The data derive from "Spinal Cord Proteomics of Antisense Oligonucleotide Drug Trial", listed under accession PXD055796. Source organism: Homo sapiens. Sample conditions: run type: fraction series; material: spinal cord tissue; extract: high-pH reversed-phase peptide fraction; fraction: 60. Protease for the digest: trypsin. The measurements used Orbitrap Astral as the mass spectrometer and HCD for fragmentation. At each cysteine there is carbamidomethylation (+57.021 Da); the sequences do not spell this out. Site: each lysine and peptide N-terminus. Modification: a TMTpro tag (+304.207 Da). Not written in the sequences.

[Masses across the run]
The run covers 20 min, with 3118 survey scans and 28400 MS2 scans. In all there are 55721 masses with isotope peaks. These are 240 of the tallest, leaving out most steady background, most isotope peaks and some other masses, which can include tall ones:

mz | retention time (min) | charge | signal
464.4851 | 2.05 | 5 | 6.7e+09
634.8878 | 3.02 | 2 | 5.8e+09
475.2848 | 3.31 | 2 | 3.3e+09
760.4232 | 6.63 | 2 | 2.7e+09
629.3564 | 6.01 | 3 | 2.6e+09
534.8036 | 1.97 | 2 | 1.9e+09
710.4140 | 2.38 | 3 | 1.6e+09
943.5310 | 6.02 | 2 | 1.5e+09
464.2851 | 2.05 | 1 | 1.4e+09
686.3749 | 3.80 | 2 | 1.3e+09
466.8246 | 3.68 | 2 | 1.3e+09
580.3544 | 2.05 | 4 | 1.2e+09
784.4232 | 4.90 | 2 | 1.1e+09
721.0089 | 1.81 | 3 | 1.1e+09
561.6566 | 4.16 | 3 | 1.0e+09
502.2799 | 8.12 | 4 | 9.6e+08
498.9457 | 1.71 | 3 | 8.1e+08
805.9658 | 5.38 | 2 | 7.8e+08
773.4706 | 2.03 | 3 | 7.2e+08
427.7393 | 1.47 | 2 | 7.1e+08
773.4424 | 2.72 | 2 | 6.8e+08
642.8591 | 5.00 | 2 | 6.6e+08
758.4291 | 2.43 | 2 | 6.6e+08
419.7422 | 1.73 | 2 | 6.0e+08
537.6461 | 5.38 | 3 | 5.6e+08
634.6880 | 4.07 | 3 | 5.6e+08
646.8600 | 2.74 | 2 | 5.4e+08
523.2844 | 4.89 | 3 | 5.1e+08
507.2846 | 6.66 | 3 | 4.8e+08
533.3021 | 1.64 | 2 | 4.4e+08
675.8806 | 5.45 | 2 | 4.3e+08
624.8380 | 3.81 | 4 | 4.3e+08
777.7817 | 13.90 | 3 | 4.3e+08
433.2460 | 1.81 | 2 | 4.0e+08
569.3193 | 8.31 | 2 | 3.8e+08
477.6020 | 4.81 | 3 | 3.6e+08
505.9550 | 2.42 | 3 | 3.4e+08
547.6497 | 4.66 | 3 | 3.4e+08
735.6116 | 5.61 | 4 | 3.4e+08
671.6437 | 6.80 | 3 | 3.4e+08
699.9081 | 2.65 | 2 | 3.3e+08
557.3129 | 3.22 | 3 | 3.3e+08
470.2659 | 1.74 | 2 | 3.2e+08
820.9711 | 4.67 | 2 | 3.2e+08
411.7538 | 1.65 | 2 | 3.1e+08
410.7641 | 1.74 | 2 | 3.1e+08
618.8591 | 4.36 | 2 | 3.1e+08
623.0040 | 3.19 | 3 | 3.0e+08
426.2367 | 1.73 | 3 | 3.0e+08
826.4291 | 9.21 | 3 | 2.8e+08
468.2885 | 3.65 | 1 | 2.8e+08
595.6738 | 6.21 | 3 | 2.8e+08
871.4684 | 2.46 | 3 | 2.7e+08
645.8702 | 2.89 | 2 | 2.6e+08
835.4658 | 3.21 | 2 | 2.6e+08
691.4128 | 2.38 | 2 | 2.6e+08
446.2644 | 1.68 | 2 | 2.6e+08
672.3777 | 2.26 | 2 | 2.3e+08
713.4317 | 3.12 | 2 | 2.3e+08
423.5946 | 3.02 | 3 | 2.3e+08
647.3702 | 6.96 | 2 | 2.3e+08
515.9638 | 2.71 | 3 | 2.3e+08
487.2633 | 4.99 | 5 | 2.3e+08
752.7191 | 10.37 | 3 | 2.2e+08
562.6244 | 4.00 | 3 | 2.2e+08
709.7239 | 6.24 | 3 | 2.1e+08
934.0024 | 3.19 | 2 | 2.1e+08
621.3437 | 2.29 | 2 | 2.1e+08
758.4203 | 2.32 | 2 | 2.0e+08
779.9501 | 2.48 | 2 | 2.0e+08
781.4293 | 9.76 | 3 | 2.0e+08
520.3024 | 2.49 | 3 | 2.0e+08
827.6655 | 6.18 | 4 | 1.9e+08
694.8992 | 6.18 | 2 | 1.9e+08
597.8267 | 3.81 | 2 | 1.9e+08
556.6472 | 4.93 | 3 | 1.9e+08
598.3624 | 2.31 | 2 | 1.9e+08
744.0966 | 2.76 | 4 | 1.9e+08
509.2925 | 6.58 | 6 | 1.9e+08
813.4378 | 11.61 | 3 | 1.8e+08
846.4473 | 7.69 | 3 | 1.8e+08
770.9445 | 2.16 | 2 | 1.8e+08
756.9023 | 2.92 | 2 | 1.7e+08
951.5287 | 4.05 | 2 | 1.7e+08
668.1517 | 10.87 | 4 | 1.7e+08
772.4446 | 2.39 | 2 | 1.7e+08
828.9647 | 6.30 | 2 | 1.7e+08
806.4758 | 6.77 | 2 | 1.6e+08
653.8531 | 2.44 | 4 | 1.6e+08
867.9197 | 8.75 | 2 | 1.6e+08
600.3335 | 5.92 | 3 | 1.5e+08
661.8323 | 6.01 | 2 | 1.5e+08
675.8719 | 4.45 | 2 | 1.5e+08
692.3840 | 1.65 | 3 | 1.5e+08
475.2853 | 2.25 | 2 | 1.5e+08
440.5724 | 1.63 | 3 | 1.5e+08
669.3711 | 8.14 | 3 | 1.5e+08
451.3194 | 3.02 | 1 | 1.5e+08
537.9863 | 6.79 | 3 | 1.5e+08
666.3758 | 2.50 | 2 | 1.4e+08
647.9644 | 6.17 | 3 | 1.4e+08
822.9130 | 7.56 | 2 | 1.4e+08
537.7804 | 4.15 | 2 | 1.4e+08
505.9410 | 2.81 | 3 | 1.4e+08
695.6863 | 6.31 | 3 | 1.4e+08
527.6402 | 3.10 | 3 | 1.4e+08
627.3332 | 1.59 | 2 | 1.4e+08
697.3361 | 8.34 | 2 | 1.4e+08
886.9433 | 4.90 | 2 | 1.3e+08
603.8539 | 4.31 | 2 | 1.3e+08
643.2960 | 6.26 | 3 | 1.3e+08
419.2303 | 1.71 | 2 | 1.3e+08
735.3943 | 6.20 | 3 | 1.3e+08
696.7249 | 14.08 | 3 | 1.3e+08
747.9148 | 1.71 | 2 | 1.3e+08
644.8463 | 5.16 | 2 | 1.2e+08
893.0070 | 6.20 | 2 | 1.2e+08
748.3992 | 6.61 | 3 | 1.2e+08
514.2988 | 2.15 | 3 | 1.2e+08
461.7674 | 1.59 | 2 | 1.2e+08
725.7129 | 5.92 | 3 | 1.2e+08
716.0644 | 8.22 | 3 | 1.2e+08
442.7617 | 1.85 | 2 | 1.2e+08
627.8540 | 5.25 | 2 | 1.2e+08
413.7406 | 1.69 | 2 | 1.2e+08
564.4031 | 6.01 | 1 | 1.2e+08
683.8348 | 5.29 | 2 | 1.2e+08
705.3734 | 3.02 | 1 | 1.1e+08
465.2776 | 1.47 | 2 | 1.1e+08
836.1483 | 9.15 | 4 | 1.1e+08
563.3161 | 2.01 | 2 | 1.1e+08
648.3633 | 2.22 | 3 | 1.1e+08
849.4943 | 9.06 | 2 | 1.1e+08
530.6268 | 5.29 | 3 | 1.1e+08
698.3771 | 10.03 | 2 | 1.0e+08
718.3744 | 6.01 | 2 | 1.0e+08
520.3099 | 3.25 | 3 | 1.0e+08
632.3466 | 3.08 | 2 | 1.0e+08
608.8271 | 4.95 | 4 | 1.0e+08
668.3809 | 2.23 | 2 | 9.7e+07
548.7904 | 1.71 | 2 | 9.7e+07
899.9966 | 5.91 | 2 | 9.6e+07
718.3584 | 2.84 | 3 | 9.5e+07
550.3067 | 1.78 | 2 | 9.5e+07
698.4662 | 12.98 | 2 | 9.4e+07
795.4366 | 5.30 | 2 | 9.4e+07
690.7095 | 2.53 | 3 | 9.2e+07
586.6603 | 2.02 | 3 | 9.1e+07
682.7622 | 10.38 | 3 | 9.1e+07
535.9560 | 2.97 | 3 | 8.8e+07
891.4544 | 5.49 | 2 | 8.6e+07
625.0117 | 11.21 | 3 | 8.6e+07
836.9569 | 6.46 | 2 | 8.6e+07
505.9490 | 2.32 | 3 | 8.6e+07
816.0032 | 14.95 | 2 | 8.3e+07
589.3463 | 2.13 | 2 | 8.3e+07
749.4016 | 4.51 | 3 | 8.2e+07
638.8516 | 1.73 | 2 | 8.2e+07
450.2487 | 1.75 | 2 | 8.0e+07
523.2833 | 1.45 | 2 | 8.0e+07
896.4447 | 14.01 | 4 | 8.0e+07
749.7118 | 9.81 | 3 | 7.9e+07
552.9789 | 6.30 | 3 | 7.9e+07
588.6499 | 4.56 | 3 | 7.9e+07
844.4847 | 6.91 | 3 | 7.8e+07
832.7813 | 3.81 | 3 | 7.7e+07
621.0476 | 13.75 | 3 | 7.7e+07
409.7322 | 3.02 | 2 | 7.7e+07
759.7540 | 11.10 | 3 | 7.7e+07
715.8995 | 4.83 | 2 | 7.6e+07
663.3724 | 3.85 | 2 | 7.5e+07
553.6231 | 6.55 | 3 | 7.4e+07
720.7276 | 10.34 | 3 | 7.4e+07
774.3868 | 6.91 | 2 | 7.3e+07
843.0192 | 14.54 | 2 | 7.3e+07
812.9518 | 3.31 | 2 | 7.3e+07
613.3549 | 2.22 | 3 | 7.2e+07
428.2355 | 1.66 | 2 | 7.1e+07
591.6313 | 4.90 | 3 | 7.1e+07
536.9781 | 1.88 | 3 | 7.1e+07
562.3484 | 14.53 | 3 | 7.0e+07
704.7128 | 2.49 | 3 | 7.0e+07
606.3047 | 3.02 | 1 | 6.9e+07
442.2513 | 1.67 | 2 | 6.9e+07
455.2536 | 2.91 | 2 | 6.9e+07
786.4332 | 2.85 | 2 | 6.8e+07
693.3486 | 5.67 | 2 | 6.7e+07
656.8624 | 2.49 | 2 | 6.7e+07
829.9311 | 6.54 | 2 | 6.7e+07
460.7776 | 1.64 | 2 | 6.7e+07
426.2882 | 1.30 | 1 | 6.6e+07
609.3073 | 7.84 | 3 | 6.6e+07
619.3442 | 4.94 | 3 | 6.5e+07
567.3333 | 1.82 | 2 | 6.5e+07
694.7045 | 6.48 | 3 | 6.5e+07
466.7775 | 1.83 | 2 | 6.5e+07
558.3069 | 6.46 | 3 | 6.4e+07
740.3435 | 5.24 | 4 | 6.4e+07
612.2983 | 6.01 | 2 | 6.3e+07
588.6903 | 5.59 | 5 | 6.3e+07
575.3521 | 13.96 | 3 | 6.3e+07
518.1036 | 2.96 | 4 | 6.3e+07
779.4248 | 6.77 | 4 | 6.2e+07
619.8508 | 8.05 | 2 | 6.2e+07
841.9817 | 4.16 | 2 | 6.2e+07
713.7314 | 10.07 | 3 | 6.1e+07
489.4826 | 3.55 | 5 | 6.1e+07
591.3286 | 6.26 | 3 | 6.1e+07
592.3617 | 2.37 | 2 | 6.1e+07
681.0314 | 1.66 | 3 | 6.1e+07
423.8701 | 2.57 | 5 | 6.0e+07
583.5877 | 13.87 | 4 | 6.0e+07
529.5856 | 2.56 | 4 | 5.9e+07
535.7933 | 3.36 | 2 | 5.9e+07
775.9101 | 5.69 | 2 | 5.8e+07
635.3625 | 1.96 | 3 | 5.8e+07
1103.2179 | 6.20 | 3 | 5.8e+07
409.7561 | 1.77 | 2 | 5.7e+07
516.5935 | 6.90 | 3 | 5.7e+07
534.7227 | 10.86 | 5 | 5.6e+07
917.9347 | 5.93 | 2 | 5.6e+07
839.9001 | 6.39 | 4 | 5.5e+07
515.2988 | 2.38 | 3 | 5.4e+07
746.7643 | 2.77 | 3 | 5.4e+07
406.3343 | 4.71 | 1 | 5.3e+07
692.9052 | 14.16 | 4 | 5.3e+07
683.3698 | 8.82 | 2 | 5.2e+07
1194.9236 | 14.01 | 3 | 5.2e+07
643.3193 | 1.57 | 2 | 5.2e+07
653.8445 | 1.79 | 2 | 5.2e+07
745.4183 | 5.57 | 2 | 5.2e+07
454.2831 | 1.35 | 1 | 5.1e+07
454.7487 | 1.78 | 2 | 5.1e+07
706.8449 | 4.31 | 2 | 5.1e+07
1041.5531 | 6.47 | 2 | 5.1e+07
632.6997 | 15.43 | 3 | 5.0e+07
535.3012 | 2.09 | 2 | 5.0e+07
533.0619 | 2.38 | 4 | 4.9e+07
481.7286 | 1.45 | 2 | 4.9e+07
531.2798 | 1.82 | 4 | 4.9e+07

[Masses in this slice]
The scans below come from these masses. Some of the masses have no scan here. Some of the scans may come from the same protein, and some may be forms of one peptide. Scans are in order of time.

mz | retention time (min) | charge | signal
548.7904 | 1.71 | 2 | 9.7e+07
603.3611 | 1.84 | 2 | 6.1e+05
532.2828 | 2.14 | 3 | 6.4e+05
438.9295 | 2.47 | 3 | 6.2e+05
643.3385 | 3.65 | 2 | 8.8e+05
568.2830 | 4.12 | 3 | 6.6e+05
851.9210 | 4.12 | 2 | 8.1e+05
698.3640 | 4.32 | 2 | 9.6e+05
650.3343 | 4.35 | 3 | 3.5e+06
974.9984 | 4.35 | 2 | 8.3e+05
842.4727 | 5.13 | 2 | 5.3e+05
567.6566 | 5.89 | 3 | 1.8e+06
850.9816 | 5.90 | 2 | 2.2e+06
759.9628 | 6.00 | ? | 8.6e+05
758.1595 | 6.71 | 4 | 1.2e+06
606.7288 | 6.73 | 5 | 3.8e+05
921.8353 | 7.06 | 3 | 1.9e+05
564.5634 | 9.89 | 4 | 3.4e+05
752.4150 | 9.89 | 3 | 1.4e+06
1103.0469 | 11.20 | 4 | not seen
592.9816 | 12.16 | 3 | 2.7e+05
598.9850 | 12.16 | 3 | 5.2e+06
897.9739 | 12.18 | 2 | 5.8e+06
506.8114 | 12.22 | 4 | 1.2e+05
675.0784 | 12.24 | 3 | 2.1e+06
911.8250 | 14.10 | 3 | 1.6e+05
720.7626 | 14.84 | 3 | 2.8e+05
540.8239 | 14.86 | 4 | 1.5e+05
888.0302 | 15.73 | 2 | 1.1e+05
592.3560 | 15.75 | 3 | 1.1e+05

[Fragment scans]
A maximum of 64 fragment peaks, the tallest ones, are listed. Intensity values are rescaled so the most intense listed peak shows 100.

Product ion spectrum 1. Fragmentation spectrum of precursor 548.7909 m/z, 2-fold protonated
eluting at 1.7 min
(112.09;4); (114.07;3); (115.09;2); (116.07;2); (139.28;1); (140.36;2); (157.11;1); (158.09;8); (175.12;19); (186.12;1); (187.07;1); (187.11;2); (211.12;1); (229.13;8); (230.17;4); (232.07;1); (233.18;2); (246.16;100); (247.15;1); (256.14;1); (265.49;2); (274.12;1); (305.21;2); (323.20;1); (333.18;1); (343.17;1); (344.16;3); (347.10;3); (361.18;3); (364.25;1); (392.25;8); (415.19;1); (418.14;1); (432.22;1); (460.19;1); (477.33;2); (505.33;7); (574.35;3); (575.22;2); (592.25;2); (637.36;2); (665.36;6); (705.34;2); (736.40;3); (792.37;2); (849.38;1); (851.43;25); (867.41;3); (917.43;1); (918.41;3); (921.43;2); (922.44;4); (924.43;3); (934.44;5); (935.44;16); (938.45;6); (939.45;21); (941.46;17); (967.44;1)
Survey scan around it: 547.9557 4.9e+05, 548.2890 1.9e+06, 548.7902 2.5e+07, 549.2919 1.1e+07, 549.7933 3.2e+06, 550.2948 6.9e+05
ID: SLCADAR - 0.99
Protein: Myelin proteolipid protein (PLP1, P60201)
Peak labels:
| m/z | ion |
|---|---|
| 175.12 | y1 |
| 246.16 | y2 |
| 361.18 | y3 |
| 432.22 | y4 |
| 592.25 | y5 |
| 705.34 | y6 |
| 392.25 | b1 |
| 505.33 | b2 |
| 665.36 | b3 |
| 736.40 | b4 |
| 851.43 | b5 |
| 157.11 | y1-H2O |
| 158.09 | y1-NH3 |
| 229.13 | y2-NH3 |
| 343.17 | y3-H2O |
| 344.16 | y3-NH3 |
| 415.19 | y4-NH3 |
| 575.22 | y5-NH3 |
| 364.25 | a1 |
| 477.33 | a2 |
| 637.36 | a3 |
| 187.07 | int. AD |
| 232.07 | int. CA |
| 274.12 | int. LC |
| 347.10 | int. CAD |
| 418.14 | int. CADA |
| 460.19 | int. LCAD |
| 112.09 | R-NH3 immonium |
| 305.21 | whole tag |

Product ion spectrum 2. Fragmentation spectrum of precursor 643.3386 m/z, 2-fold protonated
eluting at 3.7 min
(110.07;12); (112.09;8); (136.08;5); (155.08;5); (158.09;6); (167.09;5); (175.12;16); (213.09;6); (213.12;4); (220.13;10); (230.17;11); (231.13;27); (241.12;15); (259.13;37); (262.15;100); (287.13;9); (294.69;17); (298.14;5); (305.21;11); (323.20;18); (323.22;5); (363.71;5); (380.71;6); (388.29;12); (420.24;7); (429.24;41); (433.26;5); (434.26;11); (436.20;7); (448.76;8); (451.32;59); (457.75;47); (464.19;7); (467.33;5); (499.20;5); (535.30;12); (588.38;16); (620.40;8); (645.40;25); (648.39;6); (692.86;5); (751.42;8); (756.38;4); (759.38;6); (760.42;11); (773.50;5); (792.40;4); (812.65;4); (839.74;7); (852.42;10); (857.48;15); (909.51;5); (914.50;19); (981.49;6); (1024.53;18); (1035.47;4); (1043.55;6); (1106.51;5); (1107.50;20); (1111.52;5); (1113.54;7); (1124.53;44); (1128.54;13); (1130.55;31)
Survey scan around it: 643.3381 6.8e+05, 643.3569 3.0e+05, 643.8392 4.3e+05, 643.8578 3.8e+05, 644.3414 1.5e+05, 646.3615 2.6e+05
ID: ETLFNDSR - 0.99
Protein: GRIP1-associated protein 1 (GRIPAP1, Q4V328)
Peak labels:
| m/z | ion |
|---|---|
| 175.12 | y1 |
| 262.15 | y2 |
| 852.42 | y7 |
| 434.26 | b1 |
| 535.30 | b2 |
| 648.39 | b3 |
| 1024.53 | b6 |
| 158.09 | y1-NH3 |
| 620.40 | a3 |
| 112.09 | R-NH3 immonium |
| 305.21 | whole tag |

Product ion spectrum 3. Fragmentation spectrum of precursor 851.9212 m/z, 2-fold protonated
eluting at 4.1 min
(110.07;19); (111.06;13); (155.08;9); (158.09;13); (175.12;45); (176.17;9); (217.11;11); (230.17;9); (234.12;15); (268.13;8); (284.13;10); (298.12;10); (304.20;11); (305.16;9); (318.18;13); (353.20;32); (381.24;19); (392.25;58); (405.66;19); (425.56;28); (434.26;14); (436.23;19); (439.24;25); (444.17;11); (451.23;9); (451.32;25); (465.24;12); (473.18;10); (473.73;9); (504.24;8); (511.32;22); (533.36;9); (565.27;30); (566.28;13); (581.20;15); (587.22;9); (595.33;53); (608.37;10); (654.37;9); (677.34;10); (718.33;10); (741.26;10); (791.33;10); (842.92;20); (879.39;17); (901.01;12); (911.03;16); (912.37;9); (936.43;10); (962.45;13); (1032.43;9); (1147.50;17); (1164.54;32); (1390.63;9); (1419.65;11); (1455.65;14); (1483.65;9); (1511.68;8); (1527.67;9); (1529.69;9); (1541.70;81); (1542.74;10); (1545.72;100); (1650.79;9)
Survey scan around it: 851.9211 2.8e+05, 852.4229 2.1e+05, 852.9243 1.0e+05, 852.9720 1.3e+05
ID: SFPSTANEENFR - 0.99
Protein: Tensin-1 (TNS1, Q9HBL0)
Peak labels:
| m/z | ion |
|---|---|
| 175.12 | y1 |
| 436.23 | y3 |
| 565.27 | y4 |
| 879.39 | y7 |
| 1164.54 | y10 |
| 392.25 | b1 |
| 158.09 | y1-NH3 |
| 305.16 | y2-NH3 |
| 791.33 | y6-NH3 |
| 1147.50 | y10-NH3 |
| 1511.68 | b11-NH3 |
| 511.32 | a2 |
| 608.37 | a3 |
| 842.92 | prec-H2O++ |
| 444.17 | int. ANEE |

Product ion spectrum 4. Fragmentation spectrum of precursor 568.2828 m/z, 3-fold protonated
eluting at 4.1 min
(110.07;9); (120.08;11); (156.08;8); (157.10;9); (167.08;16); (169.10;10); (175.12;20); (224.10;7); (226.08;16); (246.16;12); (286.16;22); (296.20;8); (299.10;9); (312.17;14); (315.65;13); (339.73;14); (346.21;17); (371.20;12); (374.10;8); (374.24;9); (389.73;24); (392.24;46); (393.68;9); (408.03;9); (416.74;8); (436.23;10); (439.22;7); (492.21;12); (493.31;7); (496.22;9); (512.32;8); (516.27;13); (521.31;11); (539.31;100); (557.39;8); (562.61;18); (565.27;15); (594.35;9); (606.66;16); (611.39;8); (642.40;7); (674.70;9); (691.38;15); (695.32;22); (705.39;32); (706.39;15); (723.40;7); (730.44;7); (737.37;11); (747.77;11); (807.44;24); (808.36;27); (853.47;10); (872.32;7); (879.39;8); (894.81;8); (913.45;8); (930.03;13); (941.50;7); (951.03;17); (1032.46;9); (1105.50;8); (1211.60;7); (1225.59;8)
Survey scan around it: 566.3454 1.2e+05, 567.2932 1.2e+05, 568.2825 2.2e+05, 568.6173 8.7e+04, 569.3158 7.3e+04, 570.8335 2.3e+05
Same neutral mass as scan 3, in a different charge state and at about the same time. Recurring here: that scan's b1, y1, y3, y4 and y7.
ID: SFPSTANEENFR - 0.99
Protein: Tensin-1 (TNS1, Q9HBL0)
Peak labels:
| m/z | ion |
|---|---|
| 175.12 | y1 |
| 436.23 | y3 |
| 565.27 | y4 |
| 808.36 | y6 |
| 879.39 | y7 |
| 392.24 | b1 |
| 539.31 | b2 |
| 723.40 | b4 |
| 705.39 | b4-H2O |
| 562.61 | prec-NH3+++ |
| 120.08 | F immonium |

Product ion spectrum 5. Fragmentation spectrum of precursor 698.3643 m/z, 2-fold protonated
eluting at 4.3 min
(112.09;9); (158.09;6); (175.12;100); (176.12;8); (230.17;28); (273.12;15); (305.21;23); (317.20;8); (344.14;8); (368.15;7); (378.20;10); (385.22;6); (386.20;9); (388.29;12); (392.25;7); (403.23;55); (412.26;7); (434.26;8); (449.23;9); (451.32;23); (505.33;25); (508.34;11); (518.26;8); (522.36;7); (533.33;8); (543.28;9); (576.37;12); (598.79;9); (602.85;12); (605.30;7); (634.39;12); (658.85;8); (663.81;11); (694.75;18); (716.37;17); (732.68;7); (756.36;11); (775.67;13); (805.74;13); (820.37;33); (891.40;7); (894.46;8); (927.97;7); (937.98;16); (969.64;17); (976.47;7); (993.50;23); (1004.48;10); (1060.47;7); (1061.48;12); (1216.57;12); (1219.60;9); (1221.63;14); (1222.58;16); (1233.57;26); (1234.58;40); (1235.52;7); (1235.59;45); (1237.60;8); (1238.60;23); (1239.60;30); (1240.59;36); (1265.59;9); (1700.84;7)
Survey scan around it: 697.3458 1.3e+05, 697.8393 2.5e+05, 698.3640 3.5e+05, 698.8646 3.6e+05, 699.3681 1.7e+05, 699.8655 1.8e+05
ID: SIAGNMDLDR - 0.99
Protein: Integrin alpha-6 (ITGA6, P23229)
Peak labels:
| m/z | ion |
|---|---|
| 175.12 | y1 |
| 403.23 | y3 |
| 518.26 | y4 |
| 820.37 | y7 |
| 891.40 | y8 |
| 1004.48 | y9 |
| 392.25 | b1 |
| 505.33 | b2 |
| 576.37 | b3 |
| 993.50 | b7 |
| 1221.63 | b9 |
| 158.09 | y1-NH3 |
| 273.12 | y2-NH3 |
| 385.22 | y3-H2O |
| 386.20 | y3-NH3 |
| 976.47 | b7-NH3 |
| 344.14 | int. DLD |
| 112.09 | R-NH3 immonium |
| 305.21 | whole tag |
| 176.12 | y1 isotope |

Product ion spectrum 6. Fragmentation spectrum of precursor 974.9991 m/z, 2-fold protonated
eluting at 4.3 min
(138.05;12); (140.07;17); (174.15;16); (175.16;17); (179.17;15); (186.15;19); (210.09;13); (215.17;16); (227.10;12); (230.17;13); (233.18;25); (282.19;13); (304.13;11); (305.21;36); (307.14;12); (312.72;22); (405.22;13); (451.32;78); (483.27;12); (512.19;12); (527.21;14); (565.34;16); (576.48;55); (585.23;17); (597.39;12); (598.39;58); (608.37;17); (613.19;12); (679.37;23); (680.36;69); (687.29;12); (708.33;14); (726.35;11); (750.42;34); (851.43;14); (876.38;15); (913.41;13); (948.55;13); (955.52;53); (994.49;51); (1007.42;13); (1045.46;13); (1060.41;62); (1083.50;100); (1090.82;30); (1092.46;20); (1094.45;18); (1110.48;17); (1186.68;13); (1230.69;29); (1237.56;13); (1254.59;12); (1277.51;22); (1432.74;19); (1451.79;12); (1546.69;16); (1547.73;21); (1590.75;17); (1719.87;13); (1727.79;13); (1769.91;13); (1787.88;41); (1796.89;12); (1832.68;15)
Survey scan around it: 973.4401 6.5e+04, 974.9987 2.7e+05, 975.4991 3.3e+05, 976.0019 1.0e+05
ID: PYNAEDNENFK - 0.99
Protein: CXXC motif containing zinc binding protein (CZIB, Q9NWV4)
Peak labels:
| m/z | ion |
|---|---|
| 451.32 | y1 |
| 598.39 | y2 |
| 955.52 | y5 |
| 1547.73 | y10 |
| 565.34 | b2 |
| 679.37 | b3 |
| 750.42 | b4 |
| 994.49 | b6 |
| 1237.56 | b8 |
| 305.21 | whole tag |

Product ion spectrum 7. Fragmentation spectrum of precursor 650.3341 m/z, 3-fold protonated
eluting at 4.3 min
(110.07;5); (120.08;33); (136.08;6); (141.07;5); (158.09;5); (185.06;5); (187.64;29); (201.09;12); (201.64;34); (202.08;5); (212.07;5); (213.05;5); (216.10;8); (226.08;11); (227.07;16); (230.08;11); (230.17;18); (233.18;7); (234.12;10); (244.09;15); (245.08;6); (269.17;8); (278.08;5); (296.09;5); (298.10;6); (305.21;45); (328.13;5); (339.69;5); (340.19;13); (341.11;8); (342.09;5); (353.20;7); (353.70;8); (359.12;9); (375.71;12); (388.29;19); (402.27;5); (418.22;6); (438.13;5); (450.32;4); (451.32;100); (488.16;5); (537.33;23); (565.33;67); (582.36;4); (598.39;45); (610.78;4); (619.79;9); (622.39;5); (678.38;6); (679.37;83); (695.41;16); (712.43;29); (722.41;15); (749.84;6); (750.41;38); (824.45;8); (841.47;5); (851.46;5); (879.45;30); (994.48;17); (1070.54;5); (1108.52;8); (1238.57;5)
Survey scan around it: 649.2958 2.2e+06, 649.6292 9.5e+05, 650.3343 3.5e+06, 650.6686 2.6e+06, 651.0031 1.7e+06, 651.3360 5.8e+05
Same neutral mass as scan 6, in a different charge state and at about the same time. The peaks in common include that scan's b2, b3, b4, b6, y1 and y2.
ID: PYNAEDNENFK - 0.99
Protein: CXXC motif containing zinc binding protein (CZIB, Q9NWV4)
Peak labels:
| m/z | ion |
|---|---|
| 451.32 | y1 |
| 598.39 | y2 |
| 712.43 | y3 |
| 841.47 | y4 |
| 1070.54 | y6 |
| 402.27 | b1 |
| 565.33 | b2 |
| 679.37 | b3 |
| 750.41 | b4 |
| 879.45 | b5 |
| 994.48 | b6 |
| 1108.52 | b7 |
| 695.41 | y3-NH3 |
| 824.45 | y4-NH3 |
| 537.33 | a2 |
| 722.41 | a4 |
| 851.46 | a5 |
| 201.09 | int. AE |
| 202.08 | int. DN-CO |
| 216.10 | int. NE-CO |
| 226.08 | int. NE-H2O |
| 227.07 | int. ED-H2O |
| 230.08 | int. DN |
| 244.09 | int. NE |
| 245.08 | int. ED |
| 341.11 | int. EDN-H2O |
| 359.12 | int. EDN |
| 488.16 | int. EDNE |
| 120.08 | F immonium |
| 136.08 | Y immonium |
| 305.21 | whole tag |

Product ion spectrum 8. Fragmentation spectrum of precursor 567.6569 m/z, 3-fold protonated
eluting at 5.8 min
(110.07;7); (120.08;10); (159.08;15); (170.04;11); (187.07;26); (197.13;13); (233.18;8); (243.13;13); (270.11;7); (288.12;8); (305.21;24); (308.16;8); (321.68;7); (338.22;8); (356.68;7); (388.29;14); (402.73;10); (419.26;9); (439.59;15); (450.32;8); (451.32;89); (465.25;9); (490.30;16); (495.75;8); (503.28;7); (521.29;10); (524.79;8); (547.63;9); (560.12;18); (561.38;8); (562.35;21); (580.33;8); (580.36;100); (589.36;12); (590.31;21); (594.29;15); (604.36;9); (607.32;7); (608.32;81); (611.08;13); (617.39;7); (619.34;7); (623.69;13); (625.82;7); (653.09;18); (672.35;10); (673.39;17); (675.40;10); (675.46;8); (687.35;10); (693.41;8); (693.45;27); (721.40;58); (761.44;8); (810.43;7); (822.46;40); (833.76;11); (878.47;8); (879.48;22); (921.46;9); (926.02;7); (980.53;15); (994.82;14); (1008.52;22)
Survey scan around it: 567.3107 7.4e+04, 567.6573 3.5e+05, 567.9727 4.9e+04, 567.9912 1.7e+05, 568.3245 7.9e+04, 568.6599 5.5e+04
ID: DTSITGELEK - 0.99
Protein: Myosin-11 (MYH11, P35749)
Peak labels:
| m/z | ion |
|---|---|
| 451.32 | y1 |
| 580.36 | y2 |
| 693.45 | y3 |
| 521.29 | b2 |
| 608.32 | b3 |
| 721.40 | b4 |
| 822.46 | b5 |
| 879.48 | b6 |
| 1008.52 | b7 |
| 562.35 | y2-H2O |
| 338.22 | y3-H2O++ |
| 503.28 | b2-H2O |
| 590.31 | b3-H2O |
| 580.33 | a3 |
| 693.41 | a4 |
| 980.53 | a7 |
| 159.08 | int. TG |
| 187.07 | int. GE |
| 243.13 | int. EL |
| 270.11 | int. TGE-H2O |
| 288.12 | int. TGE |
| 305.21 | whole tag |

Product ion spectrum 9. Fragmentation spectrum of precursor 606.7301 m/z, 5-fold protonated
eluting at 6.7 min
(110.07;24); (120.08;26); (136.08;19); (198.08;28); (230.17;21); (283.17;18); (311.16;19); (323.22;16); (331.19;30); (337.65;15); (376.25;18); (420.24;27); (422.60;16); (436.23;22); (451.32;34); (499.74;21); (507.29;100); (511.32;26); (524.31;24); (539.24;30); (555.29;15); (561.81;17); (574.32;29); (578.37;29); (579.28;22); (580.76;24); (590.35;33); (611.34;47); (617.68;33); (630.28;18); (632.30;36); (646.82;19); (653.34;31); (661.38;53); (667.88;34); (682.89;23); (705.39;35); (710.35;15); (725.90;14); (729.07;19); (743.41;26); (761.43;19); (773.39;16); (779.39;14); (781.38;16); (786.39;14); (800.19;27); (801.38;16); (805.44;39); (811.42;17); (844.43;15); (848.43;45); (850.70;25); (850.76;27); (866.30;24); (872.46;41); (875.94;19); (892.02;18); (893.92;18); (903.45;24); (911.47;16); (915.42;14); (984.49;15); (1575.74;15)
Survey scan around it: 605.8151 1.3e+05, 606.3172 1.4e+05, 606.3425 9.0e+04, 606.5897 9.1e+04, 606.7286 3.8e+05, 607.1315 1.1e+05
ID: DLGALAQVHAENGDIVEEEQKR - 0.90
Protein: Dihydropyrimidinase-related protein 4 (DPYSL4, O14531)
Peak labels:
| m/z | ion |
|---|---|
| 561.81 | y6++ |
| 611.34 | y7++ |
| 667.88 | y8++ |
| 653.34 | y14+++ |
| 420.24 | b1 |
| 590.35 | b3 |
| 661.38 | b4 |
| 705.39 | b11++ |
| 848.43 | b14++ |
| 436.23 | int. AQVH |
| 110.07 | H immonium |

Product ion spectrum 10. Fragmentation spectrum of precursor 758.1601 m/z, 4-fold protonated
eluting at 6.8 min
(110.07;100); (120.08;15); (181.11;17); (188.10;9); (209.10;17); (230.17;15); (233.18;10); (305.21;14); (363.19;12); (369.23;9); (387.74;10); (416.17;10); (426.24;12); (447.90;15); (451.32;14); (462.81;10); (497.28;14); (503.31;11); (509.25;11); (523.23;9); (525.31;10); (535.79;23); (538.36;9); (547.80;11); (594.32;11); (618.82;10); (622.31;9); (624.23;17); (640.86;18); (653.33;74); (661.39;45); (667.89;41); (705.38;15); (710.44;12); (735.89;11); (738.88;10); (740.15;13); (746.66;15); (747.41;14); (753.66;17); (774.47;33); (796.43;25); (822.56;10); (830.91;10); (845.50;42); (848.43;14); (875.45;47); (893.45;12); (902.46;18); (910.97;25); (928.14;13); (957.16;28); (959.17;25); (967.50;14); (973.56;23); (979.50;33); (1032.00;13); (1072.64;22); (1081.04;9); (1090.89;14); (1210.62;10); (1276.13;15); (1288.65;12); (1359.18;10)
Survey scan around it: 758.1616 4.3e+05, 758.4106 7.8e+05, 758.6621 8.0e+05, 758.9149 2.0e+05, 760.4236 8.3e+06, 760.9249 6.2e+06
The same neutral mass as scan 9, at another charge and at about the same time. The peaks in common include that scan's b4, b11++, b14++, y8++ and y14+++.
ID: DLGALAQVHAENGDIVEEEQKR - 0.90
Protein: Dihydropyrimidinase-related protein 4 (DPYSL4, O14531)
Peak labels:
| m/z | ion |
|---|---|
| 497.28 | y5++ |
| 667.89 | y8++ |
| 875.45 | y12++ |
| 910.97 | y13++ |
| 979.50 | y14++ |
| 653.33 | y14+++ |
| 661.39 | b4 |
| 774.47 | b5 |
| 845.50 | b6 |
| 973.56 | b7 |
| 1072.64 | b8 |
| 640.86 | b10++ |
| 705.38 | b11++ |
| 848.43 | b14++ |
| 902.46 | y13-NH3++ |
| 753.66 | prec-H2O++++ |
| 181.11 | int. HA-CO |
| 209.10 | int. HA |
| 110.07 | H immonium |
| 305.21 | whole tag |

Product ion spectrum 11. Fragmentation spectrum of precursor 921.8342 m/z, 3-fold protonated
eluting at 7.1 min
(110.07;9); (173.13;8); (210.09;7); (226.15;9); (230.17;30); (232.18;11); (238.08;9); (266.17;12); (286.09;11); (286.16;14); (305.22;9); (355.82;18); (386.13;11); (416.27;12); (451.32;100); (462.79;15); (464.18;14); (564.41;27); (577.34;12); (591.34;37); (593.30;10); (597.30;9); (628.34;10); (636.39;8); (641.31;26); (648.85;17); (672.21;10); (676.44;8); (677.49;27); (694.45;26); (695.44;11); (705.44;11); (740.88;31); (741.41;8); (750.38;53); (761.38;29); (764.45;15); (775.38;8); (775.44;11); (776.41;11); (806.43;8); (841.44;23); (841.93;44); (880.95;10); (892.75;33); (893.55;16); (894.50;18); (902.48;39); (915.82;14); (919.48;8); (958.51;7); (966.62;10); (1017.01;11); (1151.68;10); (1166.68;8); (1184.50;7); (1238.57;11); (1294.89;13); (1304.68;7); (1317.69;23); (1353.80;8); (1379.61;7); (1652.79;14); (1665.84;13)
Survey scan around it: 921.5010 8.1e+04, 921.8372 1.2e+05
ID: KDAEEDDSLANSSDLLK via the M+1 peak - 0.90
Protein: Proenkephalin-A (PENK, P01210)
Peak labels:
| m/z | ion |
|---|---|
| 451.32 | y1 |
| 564.41 | y2 |
| 677.49 | y3 |
| 1151.68 | y8 |
| 591.34 | b5++ |
| 648.85 | b6++ |
| 806.43 | b9++ |
| 841.93 | b10++ |
| 740.88 | b8-H2O++ |
| 1665.84 | b10-NH3 |
| 915.82 | prec-NH3+++ |
| 305.22 | whole tag |

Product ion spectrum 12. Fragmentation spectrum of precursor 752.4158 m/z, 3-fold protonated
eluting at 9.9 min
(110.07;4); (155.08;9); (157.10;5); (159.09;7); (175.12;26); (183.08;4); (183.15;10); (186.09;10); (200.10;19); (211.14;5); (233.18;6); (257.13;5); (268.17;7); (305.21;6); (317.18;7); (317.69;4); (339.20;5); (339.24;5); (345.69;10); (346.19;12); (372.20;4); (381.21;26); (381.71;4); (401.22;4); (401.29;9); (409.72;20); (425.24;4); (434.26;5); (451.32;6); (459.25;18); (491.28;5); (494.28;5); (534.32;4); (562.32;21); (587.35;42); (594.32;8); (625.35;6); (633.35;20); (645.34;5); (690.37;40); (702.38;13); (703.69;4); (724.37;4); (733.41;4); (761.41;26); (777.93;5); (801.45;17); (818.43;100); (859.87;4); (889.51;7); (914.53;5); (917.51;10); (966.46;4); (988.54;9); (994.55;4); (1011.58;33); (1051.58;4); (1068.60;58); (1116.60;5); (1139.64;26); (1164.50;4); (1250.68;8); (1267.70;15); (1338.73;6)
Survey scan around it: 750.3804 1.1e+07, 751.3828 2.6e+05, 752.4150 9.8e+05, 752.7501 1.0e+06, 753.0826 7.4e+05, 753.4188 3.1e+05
ID: EGAAGAGVAQAGPLVDGELLR - 0.99
Protein: GRIP1-associated protein 1 (GRIPAP1, Q4V328)
Peak labels:
| m/z | ion |
|---|---|
| 175.12 | y1 |
| 401.29 | y3 |
| 587.35 | y5 |
| 702.38 | y6 |
| 801.45 | y7 |
| 914.53 | y8 |
| 1011.58 | y9 |
| 1068.60 | y10 |
| 1139.64 | y11 |
| 1267.70 | y12 |
| 1338.73 | y13 |
| 434.26 | b1 |
| 491.28 | b2 |
| 562.32 | b3 |
| 633.35 | b4 |
| 690.37 | b5 |
| 761.41 | b6 |
| 818.43 | b7 |
| 917.51 | b8 |
| 988.54 | b9 |
| 1116.60 | b10 |
| 994.55 | y9-NH3 |
| 1051.58 | y10-NH3 |
| 1250.68 | y12-NH3 |
| 625.35 | y12-H2O++ |
| 534.32 | a3 |
| 733.41 | a6 |
| 889.51 | a8 |
| 155.08 | int. GP |
| 157.10 | int. GV |
| 183.15 | int. PL-CO |
| 186.09 | int. GAG |
| 200.10 | int. AQ |
| 211.14 | int. PL |
| 257.13 | int. QAG |
| 268.17 | int. GPL |
| 339.20 | int. AGPL |
| 425.24 | int. PLVD |
| 305.21 | whole tag |

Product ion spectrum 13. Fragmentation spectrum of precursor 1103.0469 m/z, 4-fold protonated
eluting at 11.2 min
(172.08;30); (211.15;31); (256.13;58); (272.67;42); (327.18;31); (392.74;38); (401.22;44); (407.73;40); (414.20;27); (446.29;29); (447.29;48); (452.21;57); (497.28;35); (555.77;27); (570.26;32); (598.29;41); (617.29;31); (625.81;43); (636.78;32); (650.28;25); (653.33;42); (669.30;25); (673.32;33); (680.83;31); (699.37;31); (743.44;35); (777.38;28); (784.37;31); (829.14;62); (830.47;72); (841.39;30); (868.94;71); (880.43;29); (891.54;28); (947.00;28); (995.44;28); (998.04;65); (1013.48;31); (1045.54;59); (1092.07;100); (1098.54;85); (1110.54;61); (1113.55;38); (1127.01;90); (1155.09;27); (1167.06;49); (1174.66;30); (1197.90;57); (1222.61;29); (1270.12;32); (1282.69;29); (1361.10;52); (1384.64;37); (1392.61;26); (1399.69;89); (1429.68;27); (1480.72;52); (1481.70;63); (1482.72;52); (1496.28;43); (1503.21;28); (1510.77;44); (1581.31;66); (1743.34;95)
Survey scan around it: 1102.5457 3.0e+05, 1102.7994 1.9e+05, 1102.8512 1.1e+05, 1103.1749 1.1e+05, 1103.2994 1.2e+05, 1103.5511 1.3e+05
ID: unidentified

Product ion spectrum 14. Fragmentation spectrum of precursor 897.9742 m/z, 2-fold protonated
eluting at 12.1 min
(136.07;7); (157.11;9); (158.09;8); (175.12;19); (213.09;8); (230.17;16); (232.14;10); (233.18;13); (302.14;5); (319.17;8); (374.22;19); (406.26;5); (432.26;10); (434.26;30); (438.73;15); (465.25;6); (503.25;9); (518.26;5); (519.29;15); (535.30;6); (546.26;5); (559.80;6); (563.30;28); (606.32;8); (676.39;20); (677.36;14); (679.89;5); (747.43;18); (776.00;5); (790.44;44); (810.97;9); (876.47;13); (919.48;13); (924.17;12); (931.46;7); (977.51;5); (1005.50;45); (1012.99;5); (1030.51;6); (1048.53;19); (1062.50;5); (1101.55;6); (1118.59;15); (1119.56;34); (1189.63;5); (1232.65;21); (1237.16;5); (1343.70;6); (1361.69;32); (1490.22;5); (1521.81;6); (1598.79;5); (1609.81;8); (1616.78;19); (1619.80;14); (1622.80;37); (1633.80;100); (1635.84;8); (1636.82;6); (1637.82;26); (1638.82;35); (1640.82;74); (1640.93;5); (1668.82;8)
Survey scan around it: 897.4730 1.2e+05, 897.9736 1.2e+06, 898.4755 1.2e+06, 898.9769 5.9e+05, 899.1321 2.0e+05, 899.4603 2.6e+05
ID: EELAEELASSLSGR - 0.99
Protein: Myosin-11 (MYH11, P35749)
Peak labels:
| m/z | ion |
|---|---|
| 175.12 | y1 |
| 232.14 | y2 |
| 319.17 | y3 |
| 432.26 | y4 |
| 519.29 | y5 |
| 606.32 | y6 |
| 677.36 | y7 |
| 790.44 | y8 |
| 919.48 | y9 |
| 1048.53 | y10 |
| 1119.56 | y11 |
| 1232.65 | y12 |
| 1361.69 | y13 |
| 434.26 | b1 |
| 563.30 | b2 |
| 676.39 | b3 |
| 747.43 | b4 |
| 876.47 | b5 |
| 1005.50 | b6 |
| 1118.59 | b7 |
| 1189.63 | b8 |
| 157.11 | y1-H2O |
| 158.09 | y1-NH3 |
| 302.14 | y3-NH3 |
| 1030.51 | y10-H2O |
| 1101.55 | y11-H2O |
| 1343.70 | y13-H2O |
| 406.26 | a1 |
| 535.30 | a2 |
| 977.51 | a6 |

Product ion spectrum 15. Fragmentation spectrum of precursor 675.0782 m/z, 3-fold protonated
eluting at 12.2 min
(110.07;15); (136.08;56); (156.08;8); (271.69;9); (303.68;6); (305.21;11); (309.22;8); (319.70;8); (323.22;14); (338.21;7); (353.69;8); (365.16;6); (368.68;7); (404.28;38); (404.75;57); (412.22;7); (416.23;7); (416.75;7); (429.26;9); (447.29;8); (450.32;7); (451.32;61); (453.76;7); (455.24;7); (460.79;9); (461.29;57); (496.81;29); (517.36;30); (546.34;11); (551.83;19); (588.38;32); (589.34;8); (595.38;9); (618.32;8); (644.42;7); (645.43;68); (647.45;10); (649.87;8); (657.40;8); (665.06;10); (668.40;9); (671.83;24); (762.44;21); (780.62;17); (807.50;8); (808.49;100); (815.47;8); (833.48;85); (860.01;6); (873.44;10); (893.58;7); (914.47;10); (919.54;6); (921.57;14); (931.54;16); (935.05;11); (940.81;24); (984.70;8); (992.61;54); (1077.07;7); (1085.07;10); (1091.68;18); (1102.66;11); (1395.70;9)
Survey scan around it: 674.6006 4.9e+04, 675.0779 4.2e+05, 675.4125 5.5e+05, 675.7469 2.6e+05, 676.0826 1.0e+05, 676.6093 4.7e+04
ID: VIQYLAVVASSHK - 0.99
Protein: Myosin-11 (MYH11, P35749)
Peak labels:
| m/z | ion |
|---|---|
| 451.32 | y1 |
| 588.38 | y2 |
| 338.21 | y3++ |
| 762.44 | y4 |
| 833.48 | y5 |
| 1102.66 | y8 |
| 551.83 | y8++ |
| 404.28 | b1 |
| 517.36 | b2 |
| 645.43 | b3 |
| 808.49 | b4 |
| 921.57 | b5 |
| 992.61 | b6 |
| 1091.68 | b7 |
| 657.40 | y3-H2O |
| 815.47 | y5-H2O |
| 893.58 | a5 |
| 110.07 | H immonium |
| 136.08 | Y immonium |
| 305.21 | whole tag |

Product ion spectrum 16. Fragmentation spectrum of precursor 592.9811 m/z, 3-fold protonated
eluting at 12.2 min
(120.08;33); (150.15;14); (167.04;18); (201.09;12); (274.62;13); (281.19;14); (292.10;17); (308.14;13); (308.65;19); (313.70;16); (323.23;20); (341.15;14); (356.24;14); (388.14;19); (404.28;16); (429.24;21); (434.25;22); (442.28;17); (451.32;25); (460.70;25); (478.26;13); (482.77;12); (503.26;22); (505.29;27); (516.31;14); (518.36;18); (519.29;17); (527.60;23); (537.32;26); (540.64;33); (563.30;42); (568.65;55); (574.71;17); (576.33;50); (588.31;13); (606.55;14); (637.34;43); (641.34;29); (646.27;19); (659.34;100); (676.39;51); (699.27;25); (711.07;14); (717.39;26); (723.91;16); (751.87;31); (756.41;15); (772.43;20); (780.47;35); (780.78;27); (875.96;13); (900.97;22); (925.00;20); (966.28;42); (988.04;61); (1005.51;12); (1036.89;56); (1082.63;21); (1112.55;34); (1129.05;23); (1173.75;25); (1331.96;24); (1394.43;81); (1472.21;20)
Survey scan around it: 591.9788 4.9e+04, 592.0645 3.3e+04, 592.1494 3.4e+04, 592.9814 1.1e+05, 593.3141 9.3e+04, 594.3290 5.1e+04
ID: EELAEELAS[Dehydrated]SLSGR - 0.35
Protein: Myosin-11 (MYH11, P35749), if the peptide is right
Peak labels:
| m/z | ion |
|---|---|
| 519.29 | y5 |
| 588.31 | y6 |
| 659.34 | y7 |
| 772.43 | y8 |
| 434.25 | b1 |
| 563.30 | b2 |
| 676.39 | b3 |
| 1005.51 | b6 |
| 641.34 | y7-H2O |

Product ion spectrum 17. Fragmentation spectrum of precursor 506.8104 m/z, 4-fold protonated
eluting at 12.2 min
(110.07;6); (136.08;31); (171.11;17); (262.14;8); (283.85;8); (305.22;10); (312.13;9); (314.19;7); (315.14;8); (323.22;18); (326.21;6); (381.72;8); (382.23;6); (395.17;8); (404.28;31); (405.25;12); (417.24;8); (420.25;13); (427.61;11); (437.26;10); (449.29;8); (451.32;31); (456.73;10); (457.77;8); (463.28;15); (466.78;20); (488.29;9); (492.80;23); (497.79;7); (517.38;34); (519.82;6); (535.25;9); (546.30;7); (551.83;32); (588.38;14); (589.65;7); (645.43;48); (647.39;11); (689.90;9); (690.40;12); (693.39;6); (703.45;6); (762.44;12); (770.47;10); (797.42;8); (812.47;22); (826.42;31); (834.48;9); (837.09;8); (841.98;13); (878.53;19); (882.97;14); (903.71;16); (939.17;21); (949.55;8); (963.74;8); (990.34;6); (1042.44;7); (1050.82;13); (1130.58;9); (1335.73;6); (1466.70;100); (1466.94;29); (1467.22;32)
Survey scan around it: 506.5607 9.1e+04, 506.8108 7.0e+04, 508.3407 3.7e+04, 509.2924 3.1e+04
ID: VIQYLAVVASSHK via the M+1 peak - 0.99
Protein: Myosin-11 (MYH11, P35749)
Peak labels:
| m/z | ion |
|---|---|
| 451.32 | y1 |
| 588.38 | y2 |
| 762.44 | y4 |
| 381.72 | y4++ |
| 417.24 | y5++ |
| 466.78 | y6++ |
| 551.83 | y8++ |
| 689.90 | y10++ |
| 404.28 | b1 |
| 645.43 | b3 |
| 457.77 | y6-H2O++ |
| 312.13 | int. SSH |
| 110.07 | H immonium |
| 136.08 | Y immonium |
| 690.40 | y10++ isotope |

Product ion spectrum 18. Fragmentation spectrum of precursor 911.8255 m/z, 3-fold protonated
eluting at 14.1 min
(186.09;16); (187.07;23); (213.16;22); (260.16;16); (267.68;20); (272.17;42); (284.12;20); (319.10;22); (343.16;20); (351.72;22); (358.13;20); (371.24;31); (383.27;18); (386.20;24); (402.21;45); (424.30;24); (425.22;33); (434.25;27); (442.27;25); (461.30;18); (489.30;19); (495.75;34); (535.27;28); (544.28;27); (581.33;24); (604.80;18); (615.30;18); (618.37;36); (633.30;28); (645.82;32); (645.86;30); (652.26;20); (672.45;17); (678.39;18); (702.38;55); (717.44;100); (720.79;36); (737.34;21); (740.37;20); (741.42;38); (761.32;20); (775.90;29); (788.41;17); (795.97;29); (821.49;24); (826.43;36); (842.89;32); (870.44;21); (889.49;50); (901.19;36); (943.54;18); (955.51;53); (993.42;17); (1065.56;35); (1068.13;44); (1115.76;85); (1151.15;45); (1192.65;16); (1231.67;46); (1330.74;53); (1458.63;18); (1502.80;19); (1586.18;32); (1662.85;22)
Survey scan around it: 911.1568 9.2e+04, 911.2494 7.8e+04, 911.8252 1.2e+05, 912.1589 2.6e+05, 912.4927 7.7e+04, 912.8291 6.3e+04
ID: EIAVGDSEGQIVIYDVGEIAVPR - 0.99
Protein: a variant or close relative of Cytoplasmic dynein 1 intermediate chain 2 (DYNC1I2, Q13409)
Peak labels:
| m/z | ion |
|---|---|
| 272.17 | y2 |
| 371.24 | y3 |
| 442.27 | y4 |
| 741.42 | y7 |
| 955.51 | y9 |
| 1231.67 | y11 |
| 1330.74 | y12 |
| 434.25 | b1 |
| 618.37 | b3 |
| 717.44 | b4 |
| 889.49 | b6 |
| 1502.80 | b12 |

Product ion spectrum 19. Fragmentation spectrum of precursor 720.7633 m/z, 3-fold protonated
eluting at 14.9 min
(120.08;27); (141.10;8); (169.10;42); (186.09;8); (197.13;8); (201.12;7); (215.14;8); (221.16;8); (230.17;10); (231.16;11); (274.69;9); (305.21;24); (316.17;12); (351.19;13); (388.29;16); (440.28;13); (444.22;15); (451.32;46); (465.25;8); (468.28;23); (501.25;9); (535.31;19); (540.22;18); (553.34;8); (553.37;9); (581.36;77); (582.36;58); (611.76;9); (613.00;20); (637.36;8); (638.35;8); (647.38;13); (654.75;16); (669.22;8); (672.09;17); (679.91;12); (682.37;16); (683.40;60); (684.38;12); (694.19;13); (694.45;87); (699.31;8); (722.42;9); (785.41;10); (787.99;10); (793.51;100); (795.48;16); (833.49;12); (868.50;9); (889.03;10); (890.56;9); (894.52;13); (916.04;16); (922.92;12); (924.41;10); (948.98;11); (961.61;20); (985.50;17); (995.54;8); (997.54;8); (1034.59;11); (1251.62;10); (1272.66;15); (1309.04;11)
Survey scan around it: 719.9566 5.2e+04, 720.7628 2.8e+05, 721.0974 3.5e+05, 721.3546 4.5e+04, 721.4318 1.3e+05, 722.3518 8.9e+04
ID: YLLVPAFQGALTMK - 0.99
Protein: Immunoglobulin-binding protein 1 (IGBP1, P78318)
Peak labels:
| m/z | ion |
|---|---|
| 451.32 | y1 |
| 582.36 | y2 |
| 683.40 | y3 |
| 684.38 | y10++ |
| 468.28 | b1 |
| 581.36 | b2 |
| 694.45 | b3 |
| 793.51 | b4 |
| 890.56 | b5 |
| 961.61 | b6 |
| 1034.59 | y7-H2O |
| 440.28 | a1 |
| 553.37 | a2 |
| 141.10 | int. PA-CO |
| 169.10 | int. PA |
| 186.09 | int. QG |
| 197.13 | int. VP |
| 215.14 | int. LT |
| 316.17 | int. PAF |
| 444.22 | int. PAFQ |
| 501.25 | int. PAFQG |
| 120.08 | F immonium |
| 305.21 | whole tag |

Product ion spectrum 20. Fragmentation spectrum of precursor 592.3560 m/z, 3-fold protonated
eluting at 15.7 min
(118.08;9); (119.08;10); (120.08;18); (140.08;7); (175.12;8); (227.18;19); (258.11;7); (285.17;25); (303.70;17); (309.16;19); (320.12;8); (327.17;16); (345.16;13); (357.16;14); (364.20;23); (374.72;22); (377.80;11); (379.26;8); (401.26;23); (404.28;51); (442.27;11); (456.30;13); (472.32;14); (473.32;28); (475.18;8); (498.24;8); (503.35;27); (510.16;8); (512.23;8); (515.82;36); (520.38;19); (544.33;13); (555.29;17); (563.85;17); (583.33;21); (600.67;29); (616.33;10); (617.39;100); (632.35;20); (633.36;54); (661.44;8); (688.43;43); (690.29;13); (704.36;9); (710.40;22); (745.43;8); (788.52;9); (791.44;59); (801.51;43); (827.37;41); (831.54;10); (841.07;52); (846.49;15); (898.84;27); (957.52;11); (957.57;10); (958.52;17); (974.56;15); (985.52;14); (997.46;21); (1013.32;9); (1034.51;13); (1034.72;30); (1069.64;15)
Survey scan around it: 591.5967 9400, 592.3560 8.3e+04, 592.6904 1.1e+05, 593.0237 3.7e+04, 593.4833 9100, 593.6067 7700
ID: VVNALQTLCALIR - 0.99
Protein: Armadillo-like helical domain-containing protein 3 (ARMH3, Q5T2E6)
Peak labels:
| m/z | ion |
|---|---|
| 175.12 | y1 |
| 472.32 | y4 |
| 632.35 | y5 |
| 745.43 | y6 |
| 846.49 | y7 |
| 404.28 | b1 |
| 503.35 | b2 |
| 617.39 | b3 |
| 688.43 | b4 |
| 801.51 | b5 |
| 957.52 | y8-NH3 |
| 345.16 | int. LCA |

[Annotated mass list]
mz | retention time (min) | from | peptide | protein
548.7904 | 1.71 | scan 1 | SLCADAR | PLP1
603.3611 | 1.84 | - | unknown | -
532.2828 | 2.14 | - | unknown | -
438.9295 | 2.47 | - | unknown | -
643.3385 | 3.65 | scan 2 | ETLFNDSR | GRIPAP1
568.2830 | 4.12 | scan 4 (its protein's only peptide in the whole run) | SFPSTANEENFR | TNS1 (rests on one peptide)
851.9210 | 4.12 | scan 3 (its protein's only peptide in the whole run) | SFPSTANEENFR | TNS1 (rests on one peptide)
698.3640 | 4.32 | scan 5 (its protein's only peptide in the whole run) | SIAGNMDLDR | ITGA6 (rests on one peptide)
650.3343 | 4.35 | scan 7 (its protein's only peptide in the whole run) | PYNAEDNENFK | CZIB (rests on one peptide)
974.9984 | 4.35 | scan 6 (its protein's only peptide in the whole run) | PYNAEDNENFK | CZIB (rests on one peptide)
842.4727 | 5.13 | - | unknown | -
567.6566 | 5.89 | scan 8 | DTSITGELEK | MYH11
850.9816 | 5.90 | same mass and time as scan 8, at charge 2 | DTSITGELEK | MYH11
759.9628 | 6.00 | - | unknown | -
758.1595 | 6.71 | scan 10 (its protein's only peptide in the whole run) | DLGALAQVHAENGDIVEEEQKR | DPYSL4 (rests on one peptide)
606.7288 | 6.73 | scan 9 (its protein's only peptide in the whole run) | DLGALAQVHAENGDIVEEEQKR | DPYSL4 (rests on one peptide)
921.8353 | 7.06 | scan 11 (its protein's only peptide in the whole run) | KDAEEDDSLANSSDLLK via the M+1 peak | PENK (rests on one peptide)
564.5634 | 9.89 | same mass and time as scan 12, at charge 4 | EGAAGAGVAQAGPLVDGELLR | GRIPAP1
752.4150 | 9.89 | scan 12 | EGAAGAGVAQAGPLVDGELLR | GRIPAP1
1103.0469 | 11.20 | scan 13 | unknown | -
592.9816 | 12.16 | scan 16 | EELAEELAS[Dehydrated]SLSGR (only a guess) | MYH11, if the peptide is right
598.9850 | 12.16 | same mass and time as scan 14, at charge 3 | EELAEELASSLSGR | MYH11
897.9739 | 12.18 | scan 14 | EELAEELASSLSGR | MYH11
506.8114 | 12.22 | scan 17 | VIQYLAVVASSHK via the M+1 peak | MYH11
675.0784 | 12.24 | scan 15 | VIQYLAVVASSHK | MYH11
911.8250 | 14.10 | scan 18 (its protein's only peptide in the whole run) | EIAVGDSEGQIVIYDVGEIAVPR | a variant or close relative of DYNC1I2 (rests on one peptide)
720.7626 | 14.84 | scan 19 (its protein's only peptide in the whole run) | YLLVPAFQGALTMK | IGBP1 (rests on one peptide)
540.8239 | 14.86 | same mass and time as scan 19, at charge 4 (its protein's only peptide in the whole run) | YLLVPAFQGALTMK | IGBP1 (rests on one peptide)
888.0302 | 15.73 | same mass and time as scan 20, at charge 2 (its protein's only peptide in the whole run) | VVNALQTLCALIR | ARMH3 (rests on one peptide)
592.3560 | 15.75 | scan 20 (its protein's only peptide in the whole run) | VVNALQTLCALIR | ARMH3 (rests on one peptide)

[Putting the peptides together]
- Scans 2 and 12: 2 peptides of GRIP1-associated protein 1 (GRIPAP1, Q4V328). These scans cover residues 119-139 and 250-257 of its 841 residues.
- Scans 8, 14, 15 and 17: 3 peptides of Myosin-11 (MYH11, P35749). These scans cover residues 191-203, 207-216 and 1711-1724 of its 1972 residues. Scan 16 may belong here too.